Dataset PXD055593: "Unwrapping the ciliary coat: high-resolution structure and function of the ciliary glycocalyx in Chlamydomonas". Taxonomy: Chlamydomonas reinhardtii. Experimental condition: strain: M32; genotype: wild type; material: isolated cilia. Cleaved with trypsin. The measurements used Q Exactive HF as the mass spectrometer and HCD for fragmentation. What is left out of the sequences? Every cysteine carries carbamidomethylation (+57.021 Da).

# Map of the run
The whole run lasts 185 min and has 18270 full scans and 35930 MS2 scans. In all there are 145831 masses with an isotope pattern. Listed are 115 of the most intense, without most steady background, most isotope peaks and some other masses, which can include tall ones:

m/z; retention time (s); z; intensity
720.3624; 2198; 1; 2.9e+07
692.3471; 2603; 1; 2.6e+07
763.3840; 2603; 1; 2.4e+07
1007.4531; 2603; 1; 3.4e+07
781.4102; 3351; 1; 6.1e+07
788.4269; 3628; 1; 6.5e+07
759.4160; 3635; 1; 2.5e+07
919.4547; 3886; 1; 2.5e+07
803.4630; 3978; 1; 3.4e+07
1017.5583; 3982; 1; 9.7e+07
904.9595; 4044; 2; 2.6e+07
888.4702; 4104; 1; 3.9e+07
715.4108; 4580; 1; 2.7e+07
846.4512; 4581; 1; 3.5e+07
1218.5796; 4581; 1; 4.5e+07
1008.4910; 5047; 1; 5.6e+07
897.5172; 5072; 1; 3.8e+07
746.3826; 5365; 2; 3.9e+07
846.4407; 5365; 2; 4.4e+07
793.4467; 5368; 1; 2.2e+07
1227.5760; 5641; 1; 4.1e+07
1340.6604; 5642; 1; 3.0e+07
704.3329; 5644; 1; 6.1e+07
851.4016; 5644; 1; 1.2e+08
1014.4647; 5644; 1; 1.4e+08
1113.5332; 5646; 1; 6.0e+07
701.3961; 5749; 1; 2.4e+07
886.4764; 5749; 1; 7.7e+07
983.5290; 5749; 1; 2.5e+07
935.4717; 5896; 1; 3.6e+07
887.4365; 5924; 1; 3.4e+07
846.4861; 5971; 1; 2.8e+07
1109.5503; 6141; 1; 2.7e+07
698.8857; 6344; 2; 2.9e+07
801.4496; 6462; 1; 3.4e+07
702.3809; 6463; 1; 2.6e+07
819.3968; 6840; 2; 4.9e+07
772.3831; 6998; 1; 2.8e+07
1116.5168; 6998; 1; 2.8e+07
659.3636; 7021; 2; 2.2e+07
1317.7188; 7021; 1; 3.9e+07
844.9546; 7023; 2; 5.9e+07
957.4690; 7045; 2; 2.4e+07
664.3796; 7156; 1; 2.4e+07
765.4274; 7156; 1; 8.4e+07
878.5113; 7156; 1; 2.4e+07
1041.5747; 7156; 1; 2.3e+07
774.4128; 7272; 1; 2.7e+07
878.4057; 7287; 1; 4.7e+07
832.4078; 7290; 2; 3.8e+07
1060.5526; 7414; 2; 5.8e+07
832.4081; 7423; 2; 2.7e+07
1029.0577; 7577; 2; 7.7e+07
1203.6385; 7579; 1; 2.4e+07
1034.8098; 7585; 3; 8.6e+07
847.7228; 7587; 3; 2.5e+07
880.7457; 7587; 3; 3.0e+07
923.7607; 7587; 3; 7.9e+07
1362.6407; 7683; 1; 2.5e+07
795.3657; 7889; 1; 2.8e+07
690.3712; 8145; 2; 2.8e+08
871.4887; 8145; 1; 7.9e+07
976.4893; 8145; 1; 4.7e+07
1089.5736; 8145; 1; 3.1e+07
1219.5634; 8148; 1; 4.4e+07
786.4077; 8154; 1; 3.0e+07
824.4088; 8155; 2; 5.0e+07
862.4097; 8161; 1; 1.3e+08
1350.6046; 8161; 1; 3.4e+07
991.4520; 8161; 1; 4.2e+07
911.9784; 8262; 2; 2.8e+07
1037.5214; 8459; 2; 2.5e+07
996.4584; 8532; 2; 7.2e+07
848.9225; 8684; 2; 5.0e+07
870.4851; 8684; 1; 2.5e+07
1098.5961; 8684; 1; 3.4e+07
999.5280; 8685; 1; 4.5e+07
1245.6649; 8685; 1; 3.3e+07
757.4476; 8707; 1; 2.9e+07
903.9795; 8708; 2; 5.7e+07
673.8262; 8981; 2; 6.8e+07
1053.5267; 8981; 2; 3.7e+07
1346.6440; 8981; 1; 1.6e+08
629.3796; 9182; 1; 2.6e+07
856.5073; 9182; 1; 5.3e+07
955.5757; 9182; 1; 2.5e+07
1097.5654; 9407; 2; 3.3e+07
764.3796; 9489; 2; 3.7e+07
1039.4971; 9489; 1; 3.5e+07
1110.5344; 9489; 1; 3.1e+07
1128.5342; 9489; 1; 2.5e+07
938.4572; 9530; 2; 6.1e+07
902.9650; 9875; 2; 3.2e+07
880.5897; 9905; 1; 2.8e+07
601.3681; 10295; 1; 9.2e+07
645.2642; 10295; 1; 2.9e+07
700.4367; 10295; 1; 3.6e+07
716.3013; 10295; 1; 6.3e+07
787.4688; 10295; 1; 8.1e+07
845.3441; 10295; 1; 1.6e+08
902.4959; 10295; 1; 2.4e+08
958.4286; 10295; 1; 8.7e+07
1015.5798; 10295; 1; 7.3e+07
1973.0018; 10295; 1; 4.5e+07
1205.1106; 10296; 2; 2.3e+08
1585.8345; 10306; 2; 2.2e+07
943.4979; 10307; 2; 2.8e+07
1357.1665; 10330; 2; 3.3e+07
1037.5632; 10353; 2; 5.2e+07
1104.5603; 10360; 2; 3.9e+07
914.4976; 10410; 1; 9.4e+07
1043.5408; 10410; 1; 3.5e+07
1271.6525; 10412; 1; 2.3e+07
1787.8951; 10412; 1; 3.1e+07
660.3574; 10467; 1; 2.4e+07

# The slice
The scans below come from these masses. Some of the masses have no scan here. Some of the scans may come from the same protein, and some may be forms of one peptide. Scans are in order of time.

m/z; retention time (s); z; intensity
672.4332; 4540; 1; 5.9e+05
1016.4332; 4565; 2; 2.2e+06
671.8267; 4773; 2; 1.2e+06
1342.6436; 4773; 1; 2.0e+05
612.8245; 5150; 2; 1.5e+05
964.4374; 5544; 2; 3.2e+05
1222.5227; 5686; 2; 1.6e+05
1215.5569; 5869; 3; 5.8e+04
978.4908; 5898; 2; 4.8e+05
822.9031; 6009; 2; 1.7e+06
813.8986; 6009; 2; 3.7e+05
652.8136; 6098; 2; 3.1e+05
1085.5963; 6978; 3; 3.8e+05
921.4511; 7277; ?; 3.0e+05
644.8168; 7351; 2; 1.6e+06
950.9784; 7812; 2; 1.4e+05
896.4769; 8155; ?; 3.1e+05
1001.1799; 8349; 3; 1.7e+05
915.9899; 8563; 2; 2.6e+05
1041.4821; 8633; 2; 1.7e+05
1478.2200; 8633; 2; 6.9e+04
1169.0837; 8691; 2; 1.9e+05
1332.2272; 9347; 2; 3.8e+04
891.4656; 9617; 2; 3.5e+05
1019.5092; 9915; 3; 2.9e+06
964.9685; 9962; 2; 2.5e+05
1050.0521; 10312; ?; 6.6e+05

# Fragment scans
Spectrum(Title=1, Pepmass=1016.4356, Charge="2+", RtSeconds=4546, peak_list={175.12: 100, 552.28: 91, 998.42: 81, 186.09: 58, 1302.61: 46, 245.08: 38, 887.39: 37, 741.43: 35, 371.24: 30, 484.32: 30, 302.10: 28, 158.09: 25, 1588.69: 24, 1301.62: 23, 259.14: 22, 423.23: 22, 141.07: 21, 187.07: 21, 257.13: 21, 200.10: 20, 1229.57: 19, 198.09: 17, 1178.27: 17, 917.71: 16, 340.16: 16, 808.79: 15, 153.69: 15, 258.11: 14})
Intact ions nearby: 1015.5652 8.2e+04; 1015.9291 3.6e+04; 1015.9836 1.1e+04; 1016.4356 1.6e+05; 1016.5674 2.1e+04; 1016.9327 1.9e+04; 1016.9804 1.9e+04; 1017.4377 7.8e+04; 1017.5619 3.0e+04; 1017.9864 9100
Peak assignments:
ion	m/z
y1 +R	175.12
y3 +PV	371.24
y4 +L	484.32
y7 +AGE	741.43
y11	1229.57
b3 +GGA	186.09
b4 +A	257.13
a3	158.09
int GAA	200.10
int AGE	258.11
int GED	302.10
Call: GGAAGEDEDEDEDAGELPVR at M+1 - 0.90
Protein: Cilia- and flagella-associated protein 74 (CFAP74, D4P3R7)

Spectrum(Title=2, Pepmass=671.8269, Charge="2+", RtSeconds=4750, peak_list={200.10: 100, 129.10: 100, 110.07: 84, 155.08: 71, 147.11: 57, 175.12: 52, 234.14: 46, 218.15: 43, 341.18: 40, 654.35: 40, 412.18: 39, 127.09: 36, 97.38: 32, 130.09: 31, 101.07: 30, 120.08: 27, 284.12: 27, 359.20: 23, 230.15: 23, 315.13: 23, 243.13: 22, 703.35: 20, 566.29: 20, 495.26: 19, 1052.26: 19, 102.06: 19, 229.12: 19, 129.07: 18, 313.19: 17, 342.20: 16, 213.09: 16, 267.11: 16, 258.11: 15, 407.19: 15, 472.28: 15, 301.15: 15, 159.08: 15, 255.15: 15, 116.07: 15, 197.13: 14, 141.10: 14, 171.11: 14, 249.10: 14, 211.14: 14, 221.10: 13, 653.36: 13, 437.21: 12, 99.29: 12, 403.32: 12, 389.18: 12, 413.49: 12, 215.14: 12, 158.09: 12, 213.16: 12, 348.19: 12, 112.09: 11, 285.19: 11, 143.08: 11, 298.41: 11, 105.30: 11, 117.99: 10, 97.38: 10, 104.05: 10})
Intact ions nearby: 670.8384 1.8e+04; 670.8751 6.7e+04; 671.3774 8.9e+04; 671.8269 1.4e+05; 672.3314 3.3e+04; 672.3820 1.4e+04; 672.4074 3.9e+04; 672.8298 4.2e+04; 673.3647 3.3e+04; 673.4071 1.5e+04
Peak assignments:
ion	m/z
y1 +K	147.11
y2 +S	234.14
y3 +N	348.19
y4 +F	495.26
y5 +A	566.29
y6 +H	703.35
b2 +PG	155.08
b3 +E	284.12
b4 +Q	412.18
b7^2 +VEH	389.18
y1-H2O	129.10
y1-NH3	130.09
a2	127.09
int GEQ	315.13
Q immonium	101.07
E immonium	102.06
H immonium	110.07
F immonium	120.08
Call: PGEQVEHAFNSK - 0.99
Protein: Protein Flattop homolog (CFAP126, A8IVJ1)

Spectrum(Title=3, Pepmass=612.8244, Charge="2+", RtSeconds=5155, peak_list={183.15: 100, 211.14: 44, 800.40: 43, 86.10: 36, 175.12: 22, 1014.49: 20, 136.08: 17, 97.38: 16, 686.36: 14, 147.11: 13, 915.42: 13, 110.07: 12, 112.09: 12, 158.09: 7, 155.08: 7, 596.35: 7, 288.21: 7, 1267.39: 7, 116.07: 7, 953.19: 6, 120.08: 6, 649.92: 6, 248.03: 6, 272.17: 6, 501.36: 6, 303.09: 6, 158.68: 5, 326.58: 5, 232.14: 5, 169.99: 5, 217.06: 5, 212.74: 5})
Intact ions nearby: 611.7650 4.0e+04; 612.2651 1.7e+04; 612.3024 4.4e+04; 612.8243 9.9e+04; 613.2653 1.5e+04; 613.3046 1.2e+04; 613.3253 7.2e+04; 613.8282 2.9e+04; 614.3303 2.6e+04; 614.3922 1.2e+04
Peak assignments:
ion	m/z
y1 +R	175.12
y2 +G	232.14
y8	686.36
y10 +GG	800.40
y11 +D	915.42
y12 +V	1014.49
b2 +PI	211.14
y1-NH3	158.09
a2	183.15
int GP	155.08
L/I immonium	86.10
R-NH3 immonium	112.09
Call: PIVDGGPGSAAAGR - 0.90
Protein: Cyclic nucleotide-binding domain-containing protein (CHLRE_01g069837v5, A0A2K3E8I9)

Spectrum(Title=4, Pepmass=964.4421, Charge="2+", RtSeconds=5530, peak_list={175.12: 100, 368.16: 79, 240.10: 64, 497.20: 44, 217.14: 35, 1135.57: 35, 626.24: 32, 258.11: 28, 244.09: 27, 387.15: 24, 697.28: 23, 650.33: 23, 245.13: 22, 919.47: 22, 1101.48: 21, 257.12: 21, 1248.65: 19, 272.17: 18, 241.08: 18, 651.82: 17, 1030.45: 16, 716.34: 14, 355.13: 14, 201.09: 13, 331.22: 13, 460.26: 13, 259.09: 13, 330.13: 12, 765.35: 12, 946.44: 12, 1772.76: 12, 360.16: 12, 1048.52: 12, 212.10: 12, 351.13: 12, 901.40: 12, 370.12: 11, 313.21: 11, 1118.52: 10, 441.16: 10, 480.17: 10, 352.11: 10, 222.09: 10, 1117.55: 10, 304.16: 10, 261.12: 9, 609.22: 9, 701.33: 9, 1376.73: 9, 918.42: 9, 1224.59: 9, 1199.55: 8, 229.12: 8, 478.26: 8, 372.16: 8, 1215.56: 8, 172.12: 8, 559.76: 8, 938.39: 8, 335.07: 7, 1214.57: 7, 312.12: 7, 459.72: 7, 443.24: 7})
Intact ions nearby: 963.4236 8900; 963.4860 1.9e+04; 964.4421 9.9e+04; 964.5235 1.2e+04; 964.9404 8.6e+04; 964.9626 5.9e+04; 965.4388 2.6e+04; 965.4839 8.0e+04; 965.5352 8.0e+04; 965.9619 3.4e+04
Peak assignments:
ion	m/z
y1 +R	175.12
y2 +R	331.22
y3 +E	460.26
y7	918.42
y9^2 +AE	559.76
y11^2 +AL	651.82
y12^2 +E	716.34
b2 +(pyro)-QQ	240.10
b3 +Q	368.16
b4 +E	497.20
b5 +E	626.24
b6 +A	697.28
y2-H2O	313.21
y3-NH3	443.24
y5-NH3	701.33
y7-NH3	901.40
y8-NH3	1030.45
y9-NH3	1101.48
y10-NH3	1214.57
b2-H2O	222.09
b3-NH3	351.13
b4-NH3	480.17
b5-NH3	609.22
a2	212.10
int EA	201.09
int EE-H2O	241.08
int QQ	257.12
int QE	258.11
int EE	259.09
int EEA-H2O	312.12
int EEA	330.13
int QEE	387.15
y10-NH3+i	1215.56
Call: (pyro)-QQQEEALAEAEEEERR - 0.99
Protein: Uncharacterized protein (CHLRE_03g212305v5, A0A2K3DZW8)

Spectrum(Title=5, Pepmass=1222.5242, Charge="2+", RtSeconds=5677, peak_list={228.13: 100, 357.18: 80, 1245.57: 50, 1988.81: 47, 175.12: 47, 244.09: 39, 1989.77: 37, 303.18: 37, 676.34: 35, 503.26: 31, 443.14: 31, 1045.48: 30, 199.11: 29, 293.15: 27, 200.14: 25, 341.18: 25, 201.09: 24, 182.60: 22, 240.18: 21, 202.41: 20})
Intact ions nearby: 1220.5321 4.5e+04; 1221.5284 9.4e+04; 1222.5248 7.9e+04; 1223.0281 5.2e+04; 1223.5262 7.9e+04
Peak assignments:
ion	m/z
y1 +R	175.12
y2 +Q	303.18
y4 +AE	503.26
y10	1045.48
y12 +AE	1245.57
y19	1988.81
b2 +IN	228.13
b3 +E	357.18
a2	200.14
int AE	201.09
int NE	244.09
int PDDD	443.14
Call: INEVPDDDDADAEAEAAAEAEQR - 0.90
Protein: Cilia- and flagella-associated protein 74 (CFAP74, D4P3R7)

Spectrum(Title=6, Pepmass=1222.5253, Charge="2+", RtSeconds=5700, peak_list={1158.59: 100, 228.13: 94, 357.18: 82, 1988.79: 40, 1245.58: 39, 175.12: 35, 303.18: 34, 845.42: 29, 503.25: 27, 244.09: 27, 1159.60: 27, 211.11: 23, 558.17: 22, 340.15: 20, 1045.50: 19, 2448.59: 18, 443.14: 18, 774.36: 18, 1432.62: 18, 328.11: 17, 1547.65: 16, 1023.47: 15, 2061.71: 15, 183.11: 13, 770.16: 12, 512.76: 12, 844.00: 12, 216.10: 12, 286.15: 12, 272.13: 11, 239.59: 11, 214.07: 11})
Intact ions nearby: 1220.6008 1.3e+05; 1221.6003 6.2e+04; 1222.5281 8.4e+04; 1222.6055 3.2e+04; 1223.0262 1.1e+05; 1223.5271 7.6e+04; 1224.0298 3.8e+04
Same precursor as scan 5 and at about the same time. Recurring here: scan 5's b2, b3, y1, y2, y4, y10, y12 and y19.
Peak assignments:
ion	m/z
y1 +R	175.12
y2 +Q	303.18
y4 +AE	503.25
y7 +AAE	774.36
y8 +A	845.42
y10 +AE	1045.50
y12 +AE	1245.58
y19	1988.79
b2 +IN	228.13
b3 +E	357.18
y2-NH3	286.15
b2-NH3	211.11
b3-NH3	340.15
int NE-CO	216.10
int NE	244.09
int AEA	272.13
int PDD	328.11
int PDDD	443.14
int PDDDD	558.17
Call: INEVPDDDDADAEAEAAAEAEQR - 0.90
Protein: Cilia- and flagella-associated protein 74 (CFAP74, D4P3R7)

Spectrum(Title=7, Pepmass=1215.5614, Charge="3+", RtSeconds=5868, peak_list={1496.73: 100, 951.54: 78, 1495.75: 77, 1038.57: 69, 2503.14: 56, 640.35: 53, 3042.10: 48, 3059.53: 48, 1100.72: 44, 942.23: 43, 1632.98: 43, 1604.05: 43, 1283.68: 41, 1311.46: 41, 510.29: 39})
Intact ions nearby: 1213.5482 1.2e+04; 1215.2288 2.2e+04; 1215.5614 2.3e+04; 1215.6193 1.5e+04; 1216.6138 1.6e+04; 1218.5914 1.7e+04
Peak assignments:
ion	m/z
y6	640.35
y9 +PLT	951.54
y10 +S	1038.57
y13 +SAS	1283.68
y15 +PD	1495.75
Call: AYNAGPPYNNTGGAAGGGGGGGDVDPDSASSPLTGGTLHR at M+2 - 0.45
Protein: Uncharacterized protein (CHLRE_11g467580v5, A0A2K3D7D0), if the peptide is right

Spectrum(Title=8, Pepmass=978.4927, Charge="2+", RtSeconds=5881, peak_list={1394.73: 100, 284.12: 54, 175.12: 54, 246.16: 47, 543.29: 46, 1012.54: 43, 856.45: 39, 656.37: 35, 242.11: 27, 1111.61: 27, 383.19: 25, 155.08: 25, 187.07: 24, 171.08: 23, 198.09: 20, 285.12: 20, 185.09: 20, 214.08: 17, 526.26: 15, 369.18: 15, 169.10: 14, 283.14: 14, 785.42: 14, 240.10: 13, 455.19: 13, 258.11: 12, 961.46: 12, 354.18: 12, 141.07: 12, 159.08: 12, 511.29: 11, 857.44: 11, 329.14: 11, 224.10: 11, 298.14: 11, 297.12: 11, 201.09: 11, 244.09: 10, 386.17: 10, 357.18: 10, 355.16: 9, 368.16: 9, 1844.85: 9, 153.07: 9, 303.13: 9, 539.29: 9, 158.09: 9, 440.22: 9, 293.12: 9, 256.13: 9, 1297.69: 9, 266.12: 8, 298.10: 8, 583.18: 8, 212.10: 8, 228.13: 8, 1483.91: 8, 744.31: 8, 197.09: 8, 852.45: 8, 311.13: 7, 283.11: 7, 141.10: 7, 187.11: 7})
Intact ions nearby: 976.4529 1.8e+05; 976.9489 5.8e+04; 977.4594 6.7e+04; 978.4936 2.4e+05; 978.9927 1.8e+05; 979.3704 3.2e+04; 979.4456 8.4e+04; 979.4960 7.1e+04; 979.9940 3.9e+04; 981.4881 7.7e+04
Peak assignments:
ion	m/z
y1 +R	175.12
y2 +A	246.16
y5 +PAE	543.29
y6 +L	656.37
y7 +E	785.42
y8 +A	856.45
y10 +GV	1012.54
y11 +V	1111.61
y13 +GE	1297.69
y14 +P	1394.73
y1-NH3	158.09
y5-NH3	526.26
b2-H2O	171.08
b3-H2O	242.11
b4-H2O	329.14
b5-H2O	386.17
int AS-H2O	141.07
int AP-CO	141.10
int PG	155.08
int AS	159.08
int AP	169.10
int GE	187.07
int AE	201.09
int GVA	228.13
int SAP	256.13
int PGE-H2O	266.12
int PGE	284.12
int PAE	298.14
int ASGS	303.13
int APGE	355.16
int GVAE	357.18
int PAEA	369.18
int PGEV	383.19
int PGEVG	440.22
int PGEVGV	539.29
Call: STASGSAPGEVGVAELPAEAR - 0.99
Protein: Cilia- and flagella-associated protein 74 (CFAP74, D4P3R7)

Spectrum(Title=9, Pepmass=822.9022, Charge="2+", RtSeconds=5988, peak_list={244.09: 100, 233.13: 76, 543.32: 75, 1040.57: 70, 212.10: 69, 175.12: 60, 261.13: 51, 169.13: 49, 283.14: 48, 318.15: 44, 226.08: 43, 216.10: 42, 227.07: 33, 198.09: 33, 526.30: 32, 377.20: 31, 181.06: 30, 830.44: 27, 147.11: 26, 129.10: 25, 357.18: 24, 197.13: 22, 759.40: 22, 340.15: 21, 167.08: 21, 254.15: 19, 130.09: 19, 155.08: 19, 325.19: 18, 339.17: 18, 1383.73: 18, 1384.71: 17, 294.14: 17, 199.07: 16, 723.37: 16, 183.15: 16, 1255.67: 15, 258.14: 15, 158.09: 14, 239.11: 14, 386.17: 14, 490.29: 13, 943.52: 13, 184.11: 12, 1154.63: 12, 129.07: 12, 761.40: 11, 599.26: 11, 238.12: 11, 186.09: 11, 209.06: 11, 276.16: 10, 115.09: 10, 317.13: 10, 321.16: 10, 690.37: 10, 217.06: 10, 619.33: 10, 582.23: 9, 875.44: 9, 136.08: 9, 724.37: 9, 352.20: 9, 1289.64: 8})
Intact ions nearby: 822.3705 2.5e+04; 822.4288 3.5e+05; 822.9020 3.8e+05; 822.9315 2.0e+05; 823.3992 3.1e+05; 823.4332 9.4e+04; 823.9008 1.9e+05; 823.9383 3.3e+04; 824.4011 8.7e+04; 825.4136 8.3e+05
Peak assignments:
ion	m/z
y1 +K	147.11
y2 +E	276.16
y3 +T	377.20
y4 +I	490.29
y5 +E	619.33
y6 +A	690.37
y7 +A	761.40
y8 +N	875.44
b2 +QD	244.09
b3 +L	357.18
y1-H2O	129.10
y1-NH3	130.09
y2-H2O	258.14
b2-H2O	226.08
b2-NH3	227.07
b3-H2O	339.17
b3-NH3	340.15
a2	216.10
int PNA	283.14
int NAM	317.13
int LPN	325.19
int PNAMNA	599.26
Call: QDLPNAMNAAEITEK - 0.99
Protein: ADP-ribosylation factor (CHLRE_02g142687v5, A8IL29)

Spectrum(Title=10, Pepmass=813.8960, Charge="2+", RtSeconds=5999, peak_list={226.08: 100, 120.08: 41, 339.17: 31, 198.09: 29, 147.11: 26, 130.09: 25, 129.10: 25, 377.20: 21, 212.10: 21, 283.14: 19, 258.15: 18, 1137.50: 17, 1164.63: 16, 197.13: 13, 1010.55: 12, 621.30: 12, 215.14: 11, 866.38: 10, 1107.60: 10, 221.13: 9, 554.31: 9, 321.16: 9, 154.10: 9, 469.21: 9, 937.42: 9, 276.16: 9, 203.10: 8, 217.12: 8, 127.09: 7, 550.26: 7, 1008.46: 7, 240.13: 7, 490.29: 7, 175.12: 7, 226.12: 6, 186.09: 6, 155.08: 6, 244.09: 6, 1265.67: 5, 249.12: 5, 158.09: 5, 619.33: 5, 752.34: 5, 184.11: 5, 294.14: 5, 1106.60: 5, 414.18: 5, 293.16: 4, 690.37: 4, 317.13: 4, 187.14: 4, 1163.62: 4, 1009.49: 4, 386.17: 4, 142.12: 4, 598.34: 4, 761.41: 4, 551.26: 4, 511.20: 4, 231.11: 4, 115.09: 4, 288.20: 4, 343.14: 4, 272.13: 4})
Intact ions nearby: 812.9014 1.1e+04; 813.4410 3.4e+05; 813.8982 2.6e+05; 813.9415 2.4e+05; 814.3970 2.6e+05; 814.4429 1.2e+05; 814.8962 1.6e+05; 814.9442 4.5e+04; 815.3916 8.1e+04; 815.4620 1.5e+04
Relative to scan 9, this peptide measures about 18.01 Da lighter. The peaks in common include that scan's y1, y2, y3, y4, y5, y6 and y7. Moved by the same mass: that scan's b2 to 226.08, b3 to 339.17.
Peak assignments:
ion	m/z
y1 +K	147.11
y2 +E	276.16
y3 +T	377.20
y4 +I	490.29
y5 +E	619.33
y6 +A	690.37
y7 +A	761.41
b2 +QD(-h2o)	226.08
b3 +L	339.17
b5 +PN	550.26
b6 +A	621.30
b7 +M	752.34
b8 +N	866.38
b9 +A	937.42
b10 +A	1008.46
b11 +E	1137.50
y1-H2O	129.10
y1-NH3	130.09
y2-H2O	258.15
b3-H2O	321.16
a2	198.09
int NA-CO	158.09
int PN-CO	184.11
int NA	186.09
int IT-CO	187.14
int IT-H2O	197.13
int PN	212.10
int IT	215.14
int AAE	272.13
int PNA	283.14
int NAM	317.13
int NAAE	386.17
int PNAM	414.18
Call: QD(-h2o)LPNAMNAAEITEK - 0.75
Protein: ADP-ribosylation factor (CHLRE_02g142687v5, A8IL29), if the peptide is right

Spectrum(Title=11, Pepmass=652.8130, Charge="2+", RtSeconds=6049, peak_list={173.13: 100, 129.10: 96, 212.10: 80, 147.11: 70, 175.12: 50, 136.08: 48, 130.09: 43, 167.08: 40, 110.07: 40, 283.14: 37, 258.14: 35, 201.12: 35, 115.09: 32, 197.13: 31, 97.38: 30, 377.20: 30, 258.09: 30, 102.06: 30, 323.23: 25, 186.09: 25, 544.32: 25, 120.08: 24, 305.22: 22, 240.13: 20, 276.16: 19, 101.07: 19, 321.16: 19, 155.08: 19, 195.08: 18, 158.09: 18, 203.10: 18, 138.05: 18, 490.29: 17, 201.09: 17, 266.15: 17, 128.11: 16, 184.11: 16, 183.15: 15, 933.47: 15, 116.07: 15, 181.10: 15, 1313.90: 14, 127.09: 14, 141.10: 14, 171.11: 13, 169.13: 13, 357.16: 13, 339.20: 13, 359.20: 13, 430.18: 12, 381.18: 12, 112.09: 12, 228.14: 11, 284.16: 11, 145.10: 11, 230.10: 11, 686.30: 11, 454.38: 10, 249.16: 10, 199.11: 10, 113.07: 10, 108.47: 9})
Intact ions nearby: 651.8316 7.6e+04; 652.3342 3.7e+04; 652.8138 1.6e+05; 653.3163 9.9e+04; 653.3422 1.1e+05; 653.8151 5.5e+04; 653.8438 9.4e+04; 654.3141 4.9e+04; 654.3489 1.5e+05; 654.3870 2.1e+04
Compared with scan 9, this peptide measures about 340.18 Da lighter. The peaks in common include scan 9's y1, y2, y3 and y4.
Peak assignments:
ion	m/z
y1 +K	147.11
y2 +E	276.16
y3 +T	377.20
y4 +I	490.29
b2 +PN	212.10
b3 +A	283.14
b7	686.30
y1-H2O	129.10
y1-NH3	130.09
y2-H2O	258.14
b2-NH3	195.08
a2	184.11
E immonium	102.06
Call: PNAM(ox)NAAEITEK - 0.99
Protein: ADP-ribosylation factor (CHLRE_02g142687v5, A8IL29)

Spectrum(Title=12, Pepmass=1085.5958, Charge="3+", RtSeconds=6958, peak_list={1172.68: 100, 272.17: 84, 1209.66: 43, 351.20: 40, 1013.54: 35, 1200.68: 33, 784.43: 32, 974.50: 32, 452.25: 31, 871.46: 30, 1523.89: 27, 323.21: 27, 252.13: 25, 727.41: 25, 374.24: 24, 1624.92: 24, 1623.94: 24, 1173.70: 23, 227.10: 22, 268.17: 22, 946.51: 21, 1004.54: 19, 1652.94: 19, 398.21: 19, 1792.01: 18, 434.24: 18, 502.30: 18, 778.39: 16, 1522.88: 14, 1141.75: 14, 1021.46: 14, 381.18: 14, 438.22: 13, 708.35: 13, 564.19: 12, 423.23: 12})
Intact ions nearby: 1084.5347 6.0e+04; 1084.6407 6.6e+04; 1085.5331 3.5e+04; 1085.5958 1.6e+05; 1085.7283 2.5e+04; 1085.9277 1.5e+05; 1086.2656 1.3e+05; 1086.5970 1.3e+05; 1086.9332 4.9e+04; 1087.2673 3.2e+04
Peak assignments:
ion	m/z
y4	374.24
y6 +GA	502.30
y9 +PGA	727.41
y10 +G	784.43
y11 +S	871.46
y13 +AA	1013.54
y15 +PV	1209.66
b10	1004.54
b12 +PV	1200.68
a12	1172.68
int PPG	252.13
int LPG	268.17
int VPPG	351.20
int PGSR	398.21
int EPVP	423.23
int PPGVT	452.25
Call: LLPGSRPPGEPVPPGVTPAPEPVAASGPGAGAAGVK - 0.90
Protein: Cilia- and flagella-associated protein 74 (CFAP74, D4P3R7)

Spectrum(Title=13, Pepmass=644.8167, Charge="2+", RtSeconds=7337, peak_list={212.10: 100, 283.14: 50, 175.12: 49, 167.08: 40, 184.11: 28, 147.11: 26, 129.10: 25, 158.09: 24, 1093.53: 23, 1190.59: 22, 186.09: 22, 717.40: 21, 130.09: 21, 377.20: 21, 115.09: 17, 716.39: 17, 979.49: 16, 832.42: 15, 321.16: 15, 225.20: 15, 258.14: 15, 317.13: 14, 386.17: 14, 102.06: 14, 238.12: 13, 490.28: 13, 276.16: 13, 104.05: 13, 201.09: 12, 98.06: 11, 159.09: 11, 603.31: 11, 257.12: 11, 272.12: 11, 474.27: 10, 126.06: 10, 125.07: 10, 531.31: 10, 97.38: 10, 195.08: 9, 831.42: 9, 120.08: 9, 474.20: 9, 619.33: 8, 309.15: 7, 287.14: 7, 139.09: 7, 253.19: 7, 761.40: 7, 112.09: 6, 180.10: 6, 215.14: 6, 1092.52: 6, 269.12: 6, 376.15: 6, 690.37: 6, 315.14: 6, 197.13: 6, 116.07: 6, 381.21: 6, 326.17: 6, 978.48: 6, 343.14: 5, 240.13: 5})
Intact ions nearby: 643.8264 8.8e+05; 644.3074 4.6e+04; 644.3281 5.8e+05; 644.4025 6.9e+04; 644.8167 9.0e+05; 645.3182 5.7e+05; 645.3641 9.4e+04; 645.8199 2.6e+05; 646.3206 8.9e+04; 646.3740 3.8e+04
Compared with scan 11, the neutral mass is about 15.99 Da lighter. Recurring here: that scan's b2, b3, y1, y2, y3 and y4.
Peak assignments:
ion	m/z
y1 +K	147.11
y2 +E	276.16
y3 +T	377.20
y4 +I	490.28
y5 +E	619.33
y6 +A	690.37
y7 +A	761.40
b2 +PN	212.10
b3 +A	283.14
y1-H2O	129.10
y1-NH3	130.09
y2-H2O	258.14
b2-NH3	195.08
a2	184.11
int NAA	257.12
int AAE	272.12
int NAM	317.13
int NAAE	386.17
E immonium	102.06
M immonium	104.05
Call: PNAMNAAEITEK - 0.99
Protein: ADP-ribosylation factor (CHLRE_02g142687v5, A8IL29)

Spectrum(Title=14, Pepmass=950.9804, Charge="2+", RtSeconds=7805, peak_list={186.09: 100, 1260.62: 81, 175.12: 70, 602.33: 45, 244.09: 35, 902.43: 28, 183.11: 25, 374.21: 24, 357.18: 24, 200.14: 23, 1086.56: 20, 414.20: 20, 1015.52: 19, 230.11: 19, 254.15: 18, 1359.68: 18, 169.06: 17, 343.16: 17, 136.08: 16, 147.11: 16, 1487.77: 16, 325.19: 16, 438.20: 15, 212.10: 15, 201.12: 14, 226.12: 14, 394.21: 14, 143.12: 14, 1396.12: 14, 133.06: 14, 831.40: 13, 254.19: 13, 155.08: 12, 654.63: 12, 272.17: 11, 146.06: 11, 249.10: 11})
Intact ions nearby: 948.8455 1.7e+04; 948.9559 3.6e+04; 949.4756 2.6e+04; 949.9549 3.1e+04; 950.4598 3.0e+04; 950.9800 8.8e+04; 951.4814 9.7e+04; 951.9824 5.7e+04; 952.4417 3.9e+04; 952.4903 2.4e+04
Peak assignments:
ion	m/z
y1 +R	175.12
y3 +QA	374.21
y5 +VE	602.33
y7 +ND	831.40
y8 +A	902.43
y9 +L	1015.52
y10 +A	1086.56
y12 +SS	1260.62
y13 +V	1359.68
y14 +Q	1487.77
b2 +AN	186.09
b4 +LD	414.20
b2-NH3	169.06
int DQ	244.09
int NLD	343.16
int LDQ	357.18
Call: ANLDQVSSALANDVEQAR - 0.99
Protein: Uncharacterized protein (CHLRE_11g467580v5, A0A2K3D7D0)

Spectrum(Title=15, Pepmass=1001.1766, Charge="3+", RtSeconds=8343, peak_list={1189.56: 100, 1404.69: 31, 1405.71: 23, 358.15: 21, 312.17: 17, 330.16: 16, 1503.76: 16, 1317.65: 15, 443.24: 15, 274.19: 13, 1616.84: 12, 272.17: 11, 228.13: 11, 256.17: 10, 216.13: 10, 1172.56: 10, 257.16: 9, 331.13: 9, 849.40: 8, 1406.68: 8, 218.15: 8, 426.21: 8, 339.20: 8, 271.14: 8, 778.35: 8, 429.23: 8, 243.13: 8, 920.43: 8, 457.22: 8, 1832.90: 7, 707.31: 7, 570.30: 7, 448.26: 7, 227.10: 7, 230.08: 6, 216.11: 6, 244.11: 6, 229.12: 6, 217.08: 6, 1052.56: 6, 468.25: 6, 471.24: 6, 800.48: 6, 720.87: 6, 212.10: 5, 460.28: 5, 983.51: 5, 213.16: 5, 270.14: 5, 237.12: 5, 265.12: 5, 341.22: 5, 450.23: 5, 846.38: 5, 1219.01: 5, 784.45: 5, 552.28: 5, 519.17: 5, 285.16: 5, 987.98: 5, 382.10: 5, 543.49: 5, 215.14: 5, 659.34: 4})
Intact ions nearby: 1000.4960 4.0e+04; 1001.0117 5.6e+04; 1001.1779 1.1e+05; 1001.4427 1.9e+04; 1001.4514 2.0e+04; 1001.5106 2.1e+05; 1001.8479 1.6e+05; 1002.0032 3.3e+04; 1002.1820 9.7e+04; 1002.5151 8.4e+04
Peak assignments:
ion	m/z
y2 +VR	274.19
y6	707.31
y7 +A	778.35
y8 +A	849.40
y9 +A	920.43
y12 +PAT	1189.56
y13 +K	1317.65
y14 +S	1404.69
y15 +V	1503.76
y16 +L	1616.84
y18 +SE	1832.90
b3 +LGG	228.13
b4 +G	285.16
b5 +W	471.24
b6 +V	570.30
y2-NH3	257.16
a5	443.24
int LV	213.16
int EL-CO	215.14
int GW-CO	216.11
int SK	216.13
int ES	217.08
int VE	229.12
int EL	243.13
int GW	244.11
int PAT	270.14
int GVN	271.14
int NSE	331.13
int GGGW	358.15
Call: LGGGWVESLGVNSELVSKPATAAASGCEVR - 0.99
Protein: Uncharacterized protein (CHLRE_03g212305v5, A0A2K3DZW8)

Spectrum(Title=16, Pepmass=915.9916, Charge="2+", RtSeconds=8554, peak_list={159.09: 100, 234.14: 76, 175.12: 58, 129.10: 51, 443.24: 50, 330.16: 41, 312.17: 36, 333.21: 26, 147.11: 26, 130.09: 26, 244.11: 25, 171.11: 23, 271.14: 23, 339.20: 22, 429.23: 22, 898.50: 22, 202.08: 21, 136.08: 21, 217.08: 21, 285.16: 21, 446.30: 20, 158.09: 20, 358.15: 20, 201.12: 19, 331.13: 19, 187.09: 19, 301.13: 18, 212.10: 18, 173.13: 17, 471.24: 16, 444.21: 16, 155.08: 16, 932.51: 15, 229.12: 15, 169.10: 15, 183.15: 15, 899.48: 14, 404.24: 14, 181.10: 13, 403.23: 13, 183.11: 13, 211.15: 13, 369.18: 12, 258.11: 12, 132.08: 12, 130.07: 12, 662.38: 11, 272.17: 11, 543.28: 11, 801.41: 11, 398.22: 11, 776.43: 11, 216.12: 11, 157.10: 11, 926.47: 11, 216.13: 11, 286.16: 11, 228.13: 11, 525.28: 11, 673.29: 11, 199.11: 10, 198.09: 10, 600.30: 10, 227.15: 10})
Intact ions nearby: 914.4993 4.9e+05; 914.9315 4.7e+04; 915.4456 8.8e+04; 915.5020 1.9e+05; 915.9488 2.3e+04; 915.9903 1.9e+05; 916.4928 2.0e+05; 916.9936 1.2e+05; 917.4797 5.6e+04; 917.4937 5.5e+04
Against scan 15, this peptide measures about 1170.54 Da lighter. Shared peaks include that scan's b3, b4 and b5. Moved by the same mass: that scan's y13 to 147.11 (y1 here), y14 to 234.14 (y2 here), y15 to 333.21 (y3 here), y16 to 446.30 (y4 here).
Peak assignments:
ion	m/z
y1 +K	147.11
y2 +S	234.14
y3 +V	333.21
y4 +L	446.30
y6 +SE	662.38
y7 +N	776.43
y9 +GV	932.51
b2 +LG	171.11
b3 +G	228.13
b4 +G	285.16
b5 +W	471.24
b9	899.48
y1-H2O	129.10
y1-NH3	130.09
y2-H2O	216.13
a5	443.24
int GVN	271.14
int GGW	301.13
int NSE	331.13
int GGGW	358.15
int NSEL	444.21
W immonium	159.09
Call: LGGGWVESLGVNSELVSK - 0.99
Protein: Uncharacterized protein (CHLRE_03g212305v5, A0A2K3DZW8)

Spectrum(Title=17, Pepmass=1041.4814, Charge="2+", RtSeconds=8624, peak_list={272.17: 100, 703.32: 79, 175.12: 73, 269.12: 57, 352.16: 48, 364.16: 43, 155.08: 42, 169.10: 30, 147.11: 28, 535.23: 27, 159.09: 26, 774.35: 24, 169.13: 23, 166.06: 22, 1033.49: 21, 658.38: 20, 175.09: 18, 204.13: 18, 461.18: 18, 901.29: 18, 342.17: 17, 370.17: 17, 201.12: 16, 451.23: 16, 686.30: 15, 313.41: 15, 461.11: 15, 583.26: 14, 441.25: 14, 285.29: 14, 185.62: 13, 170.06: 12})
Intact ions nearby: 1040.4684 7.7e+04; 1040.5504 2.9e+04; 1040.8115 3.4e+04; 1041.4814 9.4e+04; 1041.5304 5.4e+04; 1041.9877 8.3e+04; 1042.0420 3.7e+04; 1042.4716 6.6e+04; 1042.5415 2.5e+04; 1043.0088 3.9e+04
Peak assignments:
ion	m/z
y1 +K	147.11
y2 +G	204.13
y3 +C	364.16
y5 +GN	535.23
y7 +PA	703.32
y8 +A	774.35
b2 +PG	155.08
b3 +N	269.12
b4 +T	370.17
y4-NH3	461.18
y7-NH3	686.30
b4-H2O	352.16
b5-H2O	451.23
a4	342.17
int AP	169.10
int TV	201.12
Call: PGNTVCFGFSAVAAPAGNCGK - 0.90
Protein: Pherophorin domain-containing protein (CHLRE_09g396100v5, A0A2K3DD77)

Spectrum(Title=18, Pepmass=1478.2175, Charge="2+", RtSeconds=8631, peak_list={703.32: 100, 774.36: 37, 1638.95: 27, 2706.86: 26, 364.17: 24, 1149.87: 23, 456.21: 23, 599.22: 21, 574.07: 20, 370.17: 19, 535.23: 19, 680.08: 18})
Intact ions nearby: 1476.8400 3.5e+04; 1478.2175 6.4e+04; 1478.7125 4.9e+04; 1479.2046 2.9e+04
Peak assignments:
ion	m/z
y3 +CGK	364.17
y5 +GN	535.23
y7 +PA	703.32
y8 +A	774.36
int PGNT	370.17
Call: INSATTTALPGNTVCFGFSAVAAPAGNCGK at M+1 - 0.50 / IN(deam)SATTTALPGNTVCFGFSAVAAPAGNCGK - 0.05 / INSATTTALPGN(deam)TVCFGFSAVAAPAGNCGK - 0.05
Protein: Pherophorin domain-containing protein (CHLRE_09g396100v5, A0A2K3DD77), if the peptide is right

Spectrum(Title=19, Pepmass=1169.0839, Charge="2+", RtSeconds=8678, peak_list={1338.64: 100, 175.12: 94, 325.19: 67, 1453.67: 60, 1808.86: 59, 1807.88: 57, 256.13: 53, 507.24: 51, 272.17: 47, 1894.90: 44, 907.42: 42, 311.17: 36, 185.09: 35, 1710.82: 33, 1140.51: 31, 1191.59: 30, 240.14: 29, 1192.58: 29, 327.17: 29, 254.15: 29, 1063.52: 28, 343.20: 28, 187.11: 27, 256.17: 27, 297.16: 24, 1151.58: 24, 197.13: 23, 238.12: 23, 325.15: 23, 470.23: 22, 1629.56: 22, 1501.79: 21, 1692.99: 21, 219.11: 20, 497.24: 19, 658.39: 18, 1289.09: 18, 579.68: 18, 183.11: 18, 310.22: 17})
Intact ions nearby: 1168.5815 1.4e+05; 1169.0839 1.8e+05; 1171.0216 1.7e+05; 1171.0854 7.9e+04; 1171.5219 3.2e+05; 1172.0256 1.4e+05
Peak assignments:
ion	m/z
y1 +R	175.12
y4 +CAT	507.24
y8	907.42
y10 +GV	1063.52
y12 +GA	1191.59
y13 +F	1338.64
y14 +D	1453.67
y17 +SAV	1710.82
y18 +P	1807.88
y19 +S	1894.90
b3 +AAL	256.17
b4 +S	343.20
b4-H2O	325.19
int SP	185.09
int SV	187.11
int PSA-H2O	238.12
int PSA	256.13
int PSAVD	470.23
Call: AALSVSPSAVDFGAGVTLGECATR at M+1 - 0.99
Protein: Cilia- and flagella-associated protein 74 (CFAP74, D4P3R7)

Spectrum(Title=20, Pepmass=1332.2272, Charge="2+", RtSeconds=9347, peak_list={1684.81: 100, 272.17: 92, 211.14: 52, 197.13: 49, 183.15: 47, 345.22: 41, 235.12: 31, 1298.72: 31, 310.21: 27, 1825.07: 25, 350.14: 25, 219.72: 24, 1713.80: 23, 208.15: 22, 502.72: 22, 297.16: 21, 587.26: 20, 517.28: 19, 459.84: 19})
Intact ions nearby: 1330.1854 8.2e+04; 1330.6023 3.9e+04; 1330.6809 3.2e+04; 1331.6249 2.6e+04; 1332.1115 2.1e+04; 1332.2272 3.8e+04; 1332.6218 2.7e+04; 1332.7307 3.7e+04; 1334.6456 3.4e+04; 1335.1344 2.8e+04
Peak assignments:
ion	m/z
y3 +VAR	345.22
y5 +GD	517.28
b2 +VP	197.13
b3 +I	310.21
Call: VPIISAGVAGLPGIASATAGGAAGGEGDVAR at M+1 - 0.60
Protein: Cyclic nucleotide-binding domain-containing protein (CHLRE_01g069837v5, A0A2K3E8I9), if the peptide is right

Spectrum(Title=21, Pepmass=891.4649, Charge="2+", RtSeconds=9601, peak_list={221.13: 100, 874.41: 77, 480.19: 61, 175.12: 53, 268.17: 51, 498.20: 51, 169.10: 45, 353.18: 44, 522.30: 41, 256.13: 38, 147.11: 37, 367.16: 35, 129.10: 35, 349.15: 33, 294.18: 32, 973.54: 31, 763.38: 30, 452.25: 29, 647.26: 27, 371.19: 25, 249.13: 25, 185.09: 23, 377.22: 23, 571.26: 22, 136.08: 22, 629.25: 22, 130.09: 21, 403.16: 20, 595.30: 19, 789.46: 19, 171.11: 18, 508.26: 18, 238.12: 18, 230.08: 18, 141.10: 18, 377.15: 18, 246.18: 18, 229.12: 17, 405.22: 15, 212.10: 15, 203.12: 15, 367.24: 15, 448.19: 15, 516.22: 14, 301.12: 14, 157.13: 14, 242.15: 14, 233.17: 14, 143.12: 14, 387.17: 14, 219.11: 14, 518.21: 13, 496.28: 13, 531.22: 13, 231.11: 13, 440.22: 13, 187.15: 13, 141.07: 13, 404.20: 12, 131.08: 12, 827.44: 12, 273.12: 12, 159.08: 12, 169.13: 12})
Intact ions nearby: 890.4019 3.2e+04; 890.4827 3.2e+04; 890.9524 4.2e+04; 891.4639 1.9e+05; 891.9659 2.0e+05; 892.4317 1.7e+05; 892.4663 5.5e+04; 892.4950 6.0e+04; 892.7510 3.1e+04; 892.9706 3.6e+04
Peak assignments:
ion	m/z
y1 +K	147.11
y2 +F	294.18
y4 +VE	522.30
y7 +PAV	789.46
y9 +PS	973.54
b2 +TF	249.13
y1-H2O	129.10
y1-NH3	130.09
y3-H2O	405.22
b2-H2O	231.11
b6-H2O	531.22
a2	221.13
int GGD	230.08
int SPA-H2O	238.12
int SPA	256.13
int PAV	268.17
int GGDA	301.12
int PSPA	353.18
int PAVV	367.24
int FGGD	377.15
int PSPAV	452.25
int PAVVE	496.28
Call: TFGGDAFLPSPAVVEFK - 0.85
Protein: Cilia- and flagella-associated protein 74 (CFAP74, D4P3R7)

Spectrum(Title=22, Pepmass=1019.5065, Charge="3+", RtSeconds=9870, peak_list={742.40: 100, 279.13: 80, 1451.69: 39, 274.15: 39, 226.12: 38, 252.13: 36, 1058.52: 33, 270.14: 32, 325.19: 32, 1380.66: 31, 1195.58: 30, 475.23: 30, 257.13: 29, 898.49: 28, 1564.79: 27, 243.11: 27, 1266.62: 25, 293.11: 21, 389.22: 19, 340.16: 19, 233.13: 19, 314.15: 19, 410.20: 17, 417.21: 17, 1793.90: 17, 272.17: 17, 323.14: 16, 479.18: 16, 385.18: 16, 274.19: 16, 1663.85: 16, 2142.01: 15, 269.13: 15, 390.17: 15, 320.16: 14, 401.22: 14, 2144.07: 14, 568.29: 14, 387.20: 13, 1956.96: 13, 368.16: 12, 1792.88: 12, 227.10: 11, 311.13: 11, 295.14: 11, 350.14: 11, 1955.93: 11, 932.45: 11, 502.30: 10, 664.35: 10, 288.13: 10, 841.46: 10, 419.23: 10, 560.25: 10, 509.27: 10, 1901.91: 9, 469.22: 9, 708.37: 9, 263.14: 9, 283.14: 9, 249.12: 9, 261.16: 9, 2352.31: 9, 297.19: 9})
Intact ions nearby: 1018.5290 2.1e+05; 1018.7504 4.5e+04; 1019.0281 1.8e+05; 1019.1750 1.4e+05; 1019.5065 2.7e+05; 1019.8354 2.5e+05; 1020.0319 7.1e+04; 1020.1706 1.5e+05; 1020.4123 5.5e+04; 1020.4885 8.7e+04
Peak assignments:
ion	m/z
y2 +VR	274.19
y7	742.40
y8 +V	841.46
y9 +G	898.49
y10 +C	1058.52
y11 +H	1195.58
y12 +A	1266.62
y13 +N	1380.66
y14 +A	1451.69
y15 +L	1564.79
y16 +V	1663.85
y17 +E	1792.88
y18 +Y	1955.93
y20 +GE	2142.01
b4	257.13
b5 +Q	385.18
b5-NH3	368.16
int GGQ	243.11
int PTA-H2O	252.13
int PTA	270.14
int GQP	283.14
int AGGQ	314.15
int TAF	320.16
int GGQP	340.16
int GEY	350.14
int AFLG	389.22
int PTAF	417.21
int PGGWA	469.22
int GEYE	479.18
y17+i	1793.90
Call: AAGGQPTAFLGEYEVLANAHCGVPGGWAVR at M+1 - 0.99
Protein: Uncharacterized protein (CHLRE_03g212305v5, A0A2K3DZW8)

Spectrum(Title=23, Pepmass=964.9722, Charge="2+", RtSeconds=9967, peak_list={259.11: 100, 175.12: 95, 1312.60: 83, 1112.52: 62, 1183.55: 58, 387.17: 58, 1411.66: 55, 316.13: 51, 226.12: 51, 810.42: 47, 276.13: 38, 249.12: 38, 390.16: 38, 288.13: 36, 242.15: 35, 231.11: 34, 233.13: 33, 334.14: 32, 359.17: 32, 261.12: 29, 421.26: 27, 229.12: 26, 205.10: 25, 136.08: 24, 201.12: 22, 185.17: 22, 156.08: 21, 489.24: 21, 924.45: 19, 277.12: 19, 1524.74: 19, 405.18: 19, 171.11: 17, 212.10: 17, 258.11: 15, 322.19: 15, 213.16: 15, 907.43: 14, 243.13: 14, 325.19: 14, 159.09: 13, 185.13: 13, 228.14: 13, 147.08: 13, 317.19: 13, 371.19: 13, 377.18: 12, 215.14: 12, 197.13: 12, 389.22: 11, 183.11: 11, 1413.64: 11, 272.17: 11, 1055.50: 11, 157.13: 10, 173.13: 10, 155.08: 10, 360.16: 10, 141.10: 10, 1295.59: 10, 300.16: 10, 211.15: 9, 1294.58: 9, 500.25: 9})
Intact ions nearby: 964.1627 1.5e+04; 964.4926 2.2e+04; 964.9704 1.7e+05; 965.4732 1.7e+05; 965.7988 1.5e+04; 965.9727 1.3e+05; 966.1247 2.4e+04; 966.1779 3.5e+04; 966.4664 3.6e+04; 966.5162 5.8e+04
Peak assignments:
ion	m/z
y1 +R	175.12
y2 +F	322.19
y3 +V	421.26
y6 +PYE	810.42
y7 +N	924.45
y8 +M	1055.50
y9 +G	1112.52
y10 +A	1183.55
y11 +E	1312.60
y12 +V	1411.66
y13 +L	1524.74
b2 +EF	277.12
b3 +G	334.14
b4 +A	405.18
y7-NH3	907.43
y11-H2O	1294.58
y11-NH3	1295.59
b2-H2O	259.11
b3-H2O	316.13
b4-H2O	387.17
b5-H2O	500.25
a2	249.12
a4	377.18
int AL-CO	157.13
int AL	185.13
int LV-CO	185.17
int VE-CO	201.12
int FG	205.10
int NP	212.10
int LV	213.16
int VE	229.12
int PY-CO	233.13
int GAL	242.15
int EAG	258.11
int PY	261.12
int FGA	276.13
int VEA	300.16
int FGAL	389.22
int PYE	390.16
int PYEV	489.24
Y immonium	136.08
Call: EFGALVEAGMNPYEVFR - 0.99
Protein: Cilia- and flagella-associated protein 74 (CFAP74, D4P3R7)

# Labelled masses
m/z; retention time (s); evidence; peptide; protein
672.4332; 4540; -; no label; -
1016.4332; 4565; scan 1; GGAAGEDEDEDEDAGELPVR at M+1; CFAP74
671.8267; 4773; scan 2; PGEQVEHAFNSK; CFAP126
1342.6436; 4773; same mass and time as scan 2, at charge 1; PGEQVEHAFNSK; CFAP126
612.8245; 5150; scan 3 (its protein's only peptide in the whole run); PIVDGGPGSAAAGR; Cyclic nucleotide-binding domain-containing protein (A0A2K3E8I9) (rests on one peptide)
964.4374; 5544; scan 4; (pyro)-QQQEEALAEAEEEERR; Uncharacterized protein (A0A2K3DZW8)
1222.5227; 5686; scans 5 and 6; INEVPDDDDADAEAEAAAEAEQR; CFAP74
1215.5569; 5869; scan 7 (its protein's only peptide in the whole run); AYNAGPPYNNTGGAAGGGGGGGDVDPDSASSPLTGGTLHR at M+2 (only a guess); Uncharacterized protein (A0A2K3D7D0), if the peptide is right (rests on one peptide)
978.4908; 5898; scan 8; STASGSAPGEVGVAELPAEAR; CFAP74
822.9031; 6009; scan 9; QDLPNAMNAAEITEK; ADP-ribosylation factor (A8IL29)
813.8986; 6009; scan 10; QD(-h2o)LPNAMNAAEITEK (uncertain); ADP-ribosylation factor (A8IL29), if the peptide is right
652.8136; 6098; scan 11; PNAM(ox)NAAEITEK; ADP-ribosylation factor (A8IL29)
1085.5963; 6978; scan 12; LLPGSRPPGEPVPPGVTPAPEPVAASGPGAGAAGVK; CFAP74
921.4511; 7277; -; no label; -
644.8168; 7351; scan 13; PNAMNAAEITEK; ADP-ribosylation factor (A8IL29)
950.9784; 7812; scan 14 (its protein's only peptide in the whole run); ANLDQVSSALANDVEQAR; Uncharacterized protein (A0A2K3D7D0) (rests on one peptide)
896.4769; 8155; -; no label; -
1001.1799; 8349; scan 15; LGGGWVESLGVNSELVSKPATAAASGCEVR; Uncharacterized protein (A0A2K3DZW8)
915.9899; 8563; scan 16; LGGGWVESLGVNSELVSK; Uncharacterized protein (A0A2K3DZW8)
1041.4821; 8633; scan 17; PGNTVCFGFSAVAAPAGNCGK; Pherophorin domain-containing protein (A0A2K3DD77)
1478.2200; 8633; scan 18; INSATTTALPGNTVCFGFSAVAAPAGNCGK at M+1 (only a guess); Pherophorin domain-containing protein (A0A2K3DD77), if the peptide is right
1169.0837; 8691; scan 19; AALSVSPSAVDFGAGVTLGECATR at M+1; CFAP74
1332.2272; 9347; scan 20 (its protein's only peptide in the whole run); VPIISAGVAGLPGIASATAGGAAGGEGDVAR at M+1 (uncertain); Cyclic nucleotide-binding domain-containing protein (A0A2K3E8I9), if the peptide is right (rests on one peptide)
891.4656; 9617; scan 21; TFGGDAFLPSPAVVEFK; CFAP74
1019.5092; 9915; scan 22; AAGGQPTAFLGEYEVLANAHCGVPGGWAVR at M+1; Uncharacterized protein (A0A2K3DZW8)
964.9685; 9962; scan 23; EFGALVEAGMNPYEVFR; CFAP74
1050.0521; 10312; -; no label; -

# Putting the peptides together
- Scans 1, 5, 6, 8, 12, 19, 21 and 23: 7 peptides of Cilia- and flagella-associated protein 74 (CFAP74, D4P3R7). These scans cover residues 350-366, 602-618, 709-732, 1268-1287, 1318-1340, 1786-1806 and 1892-1927 of its 1940 residues.
- Scans 4, 15, 16 and 22: 4 peptides of Uncharacterized protein (CHLRE_03g212305v5, A0A2K3DZW8). These scans cover residues 258-273, 639-668 and 815-844 of its 931 residues.
- Scans 9, 11 and 13: 2 peptides of ADP-ribosylation factor (CHLRE_02g142687v5, A8IL29). These scans cover residues 128-142 of its 181 residues. Scan 10 may belong here too.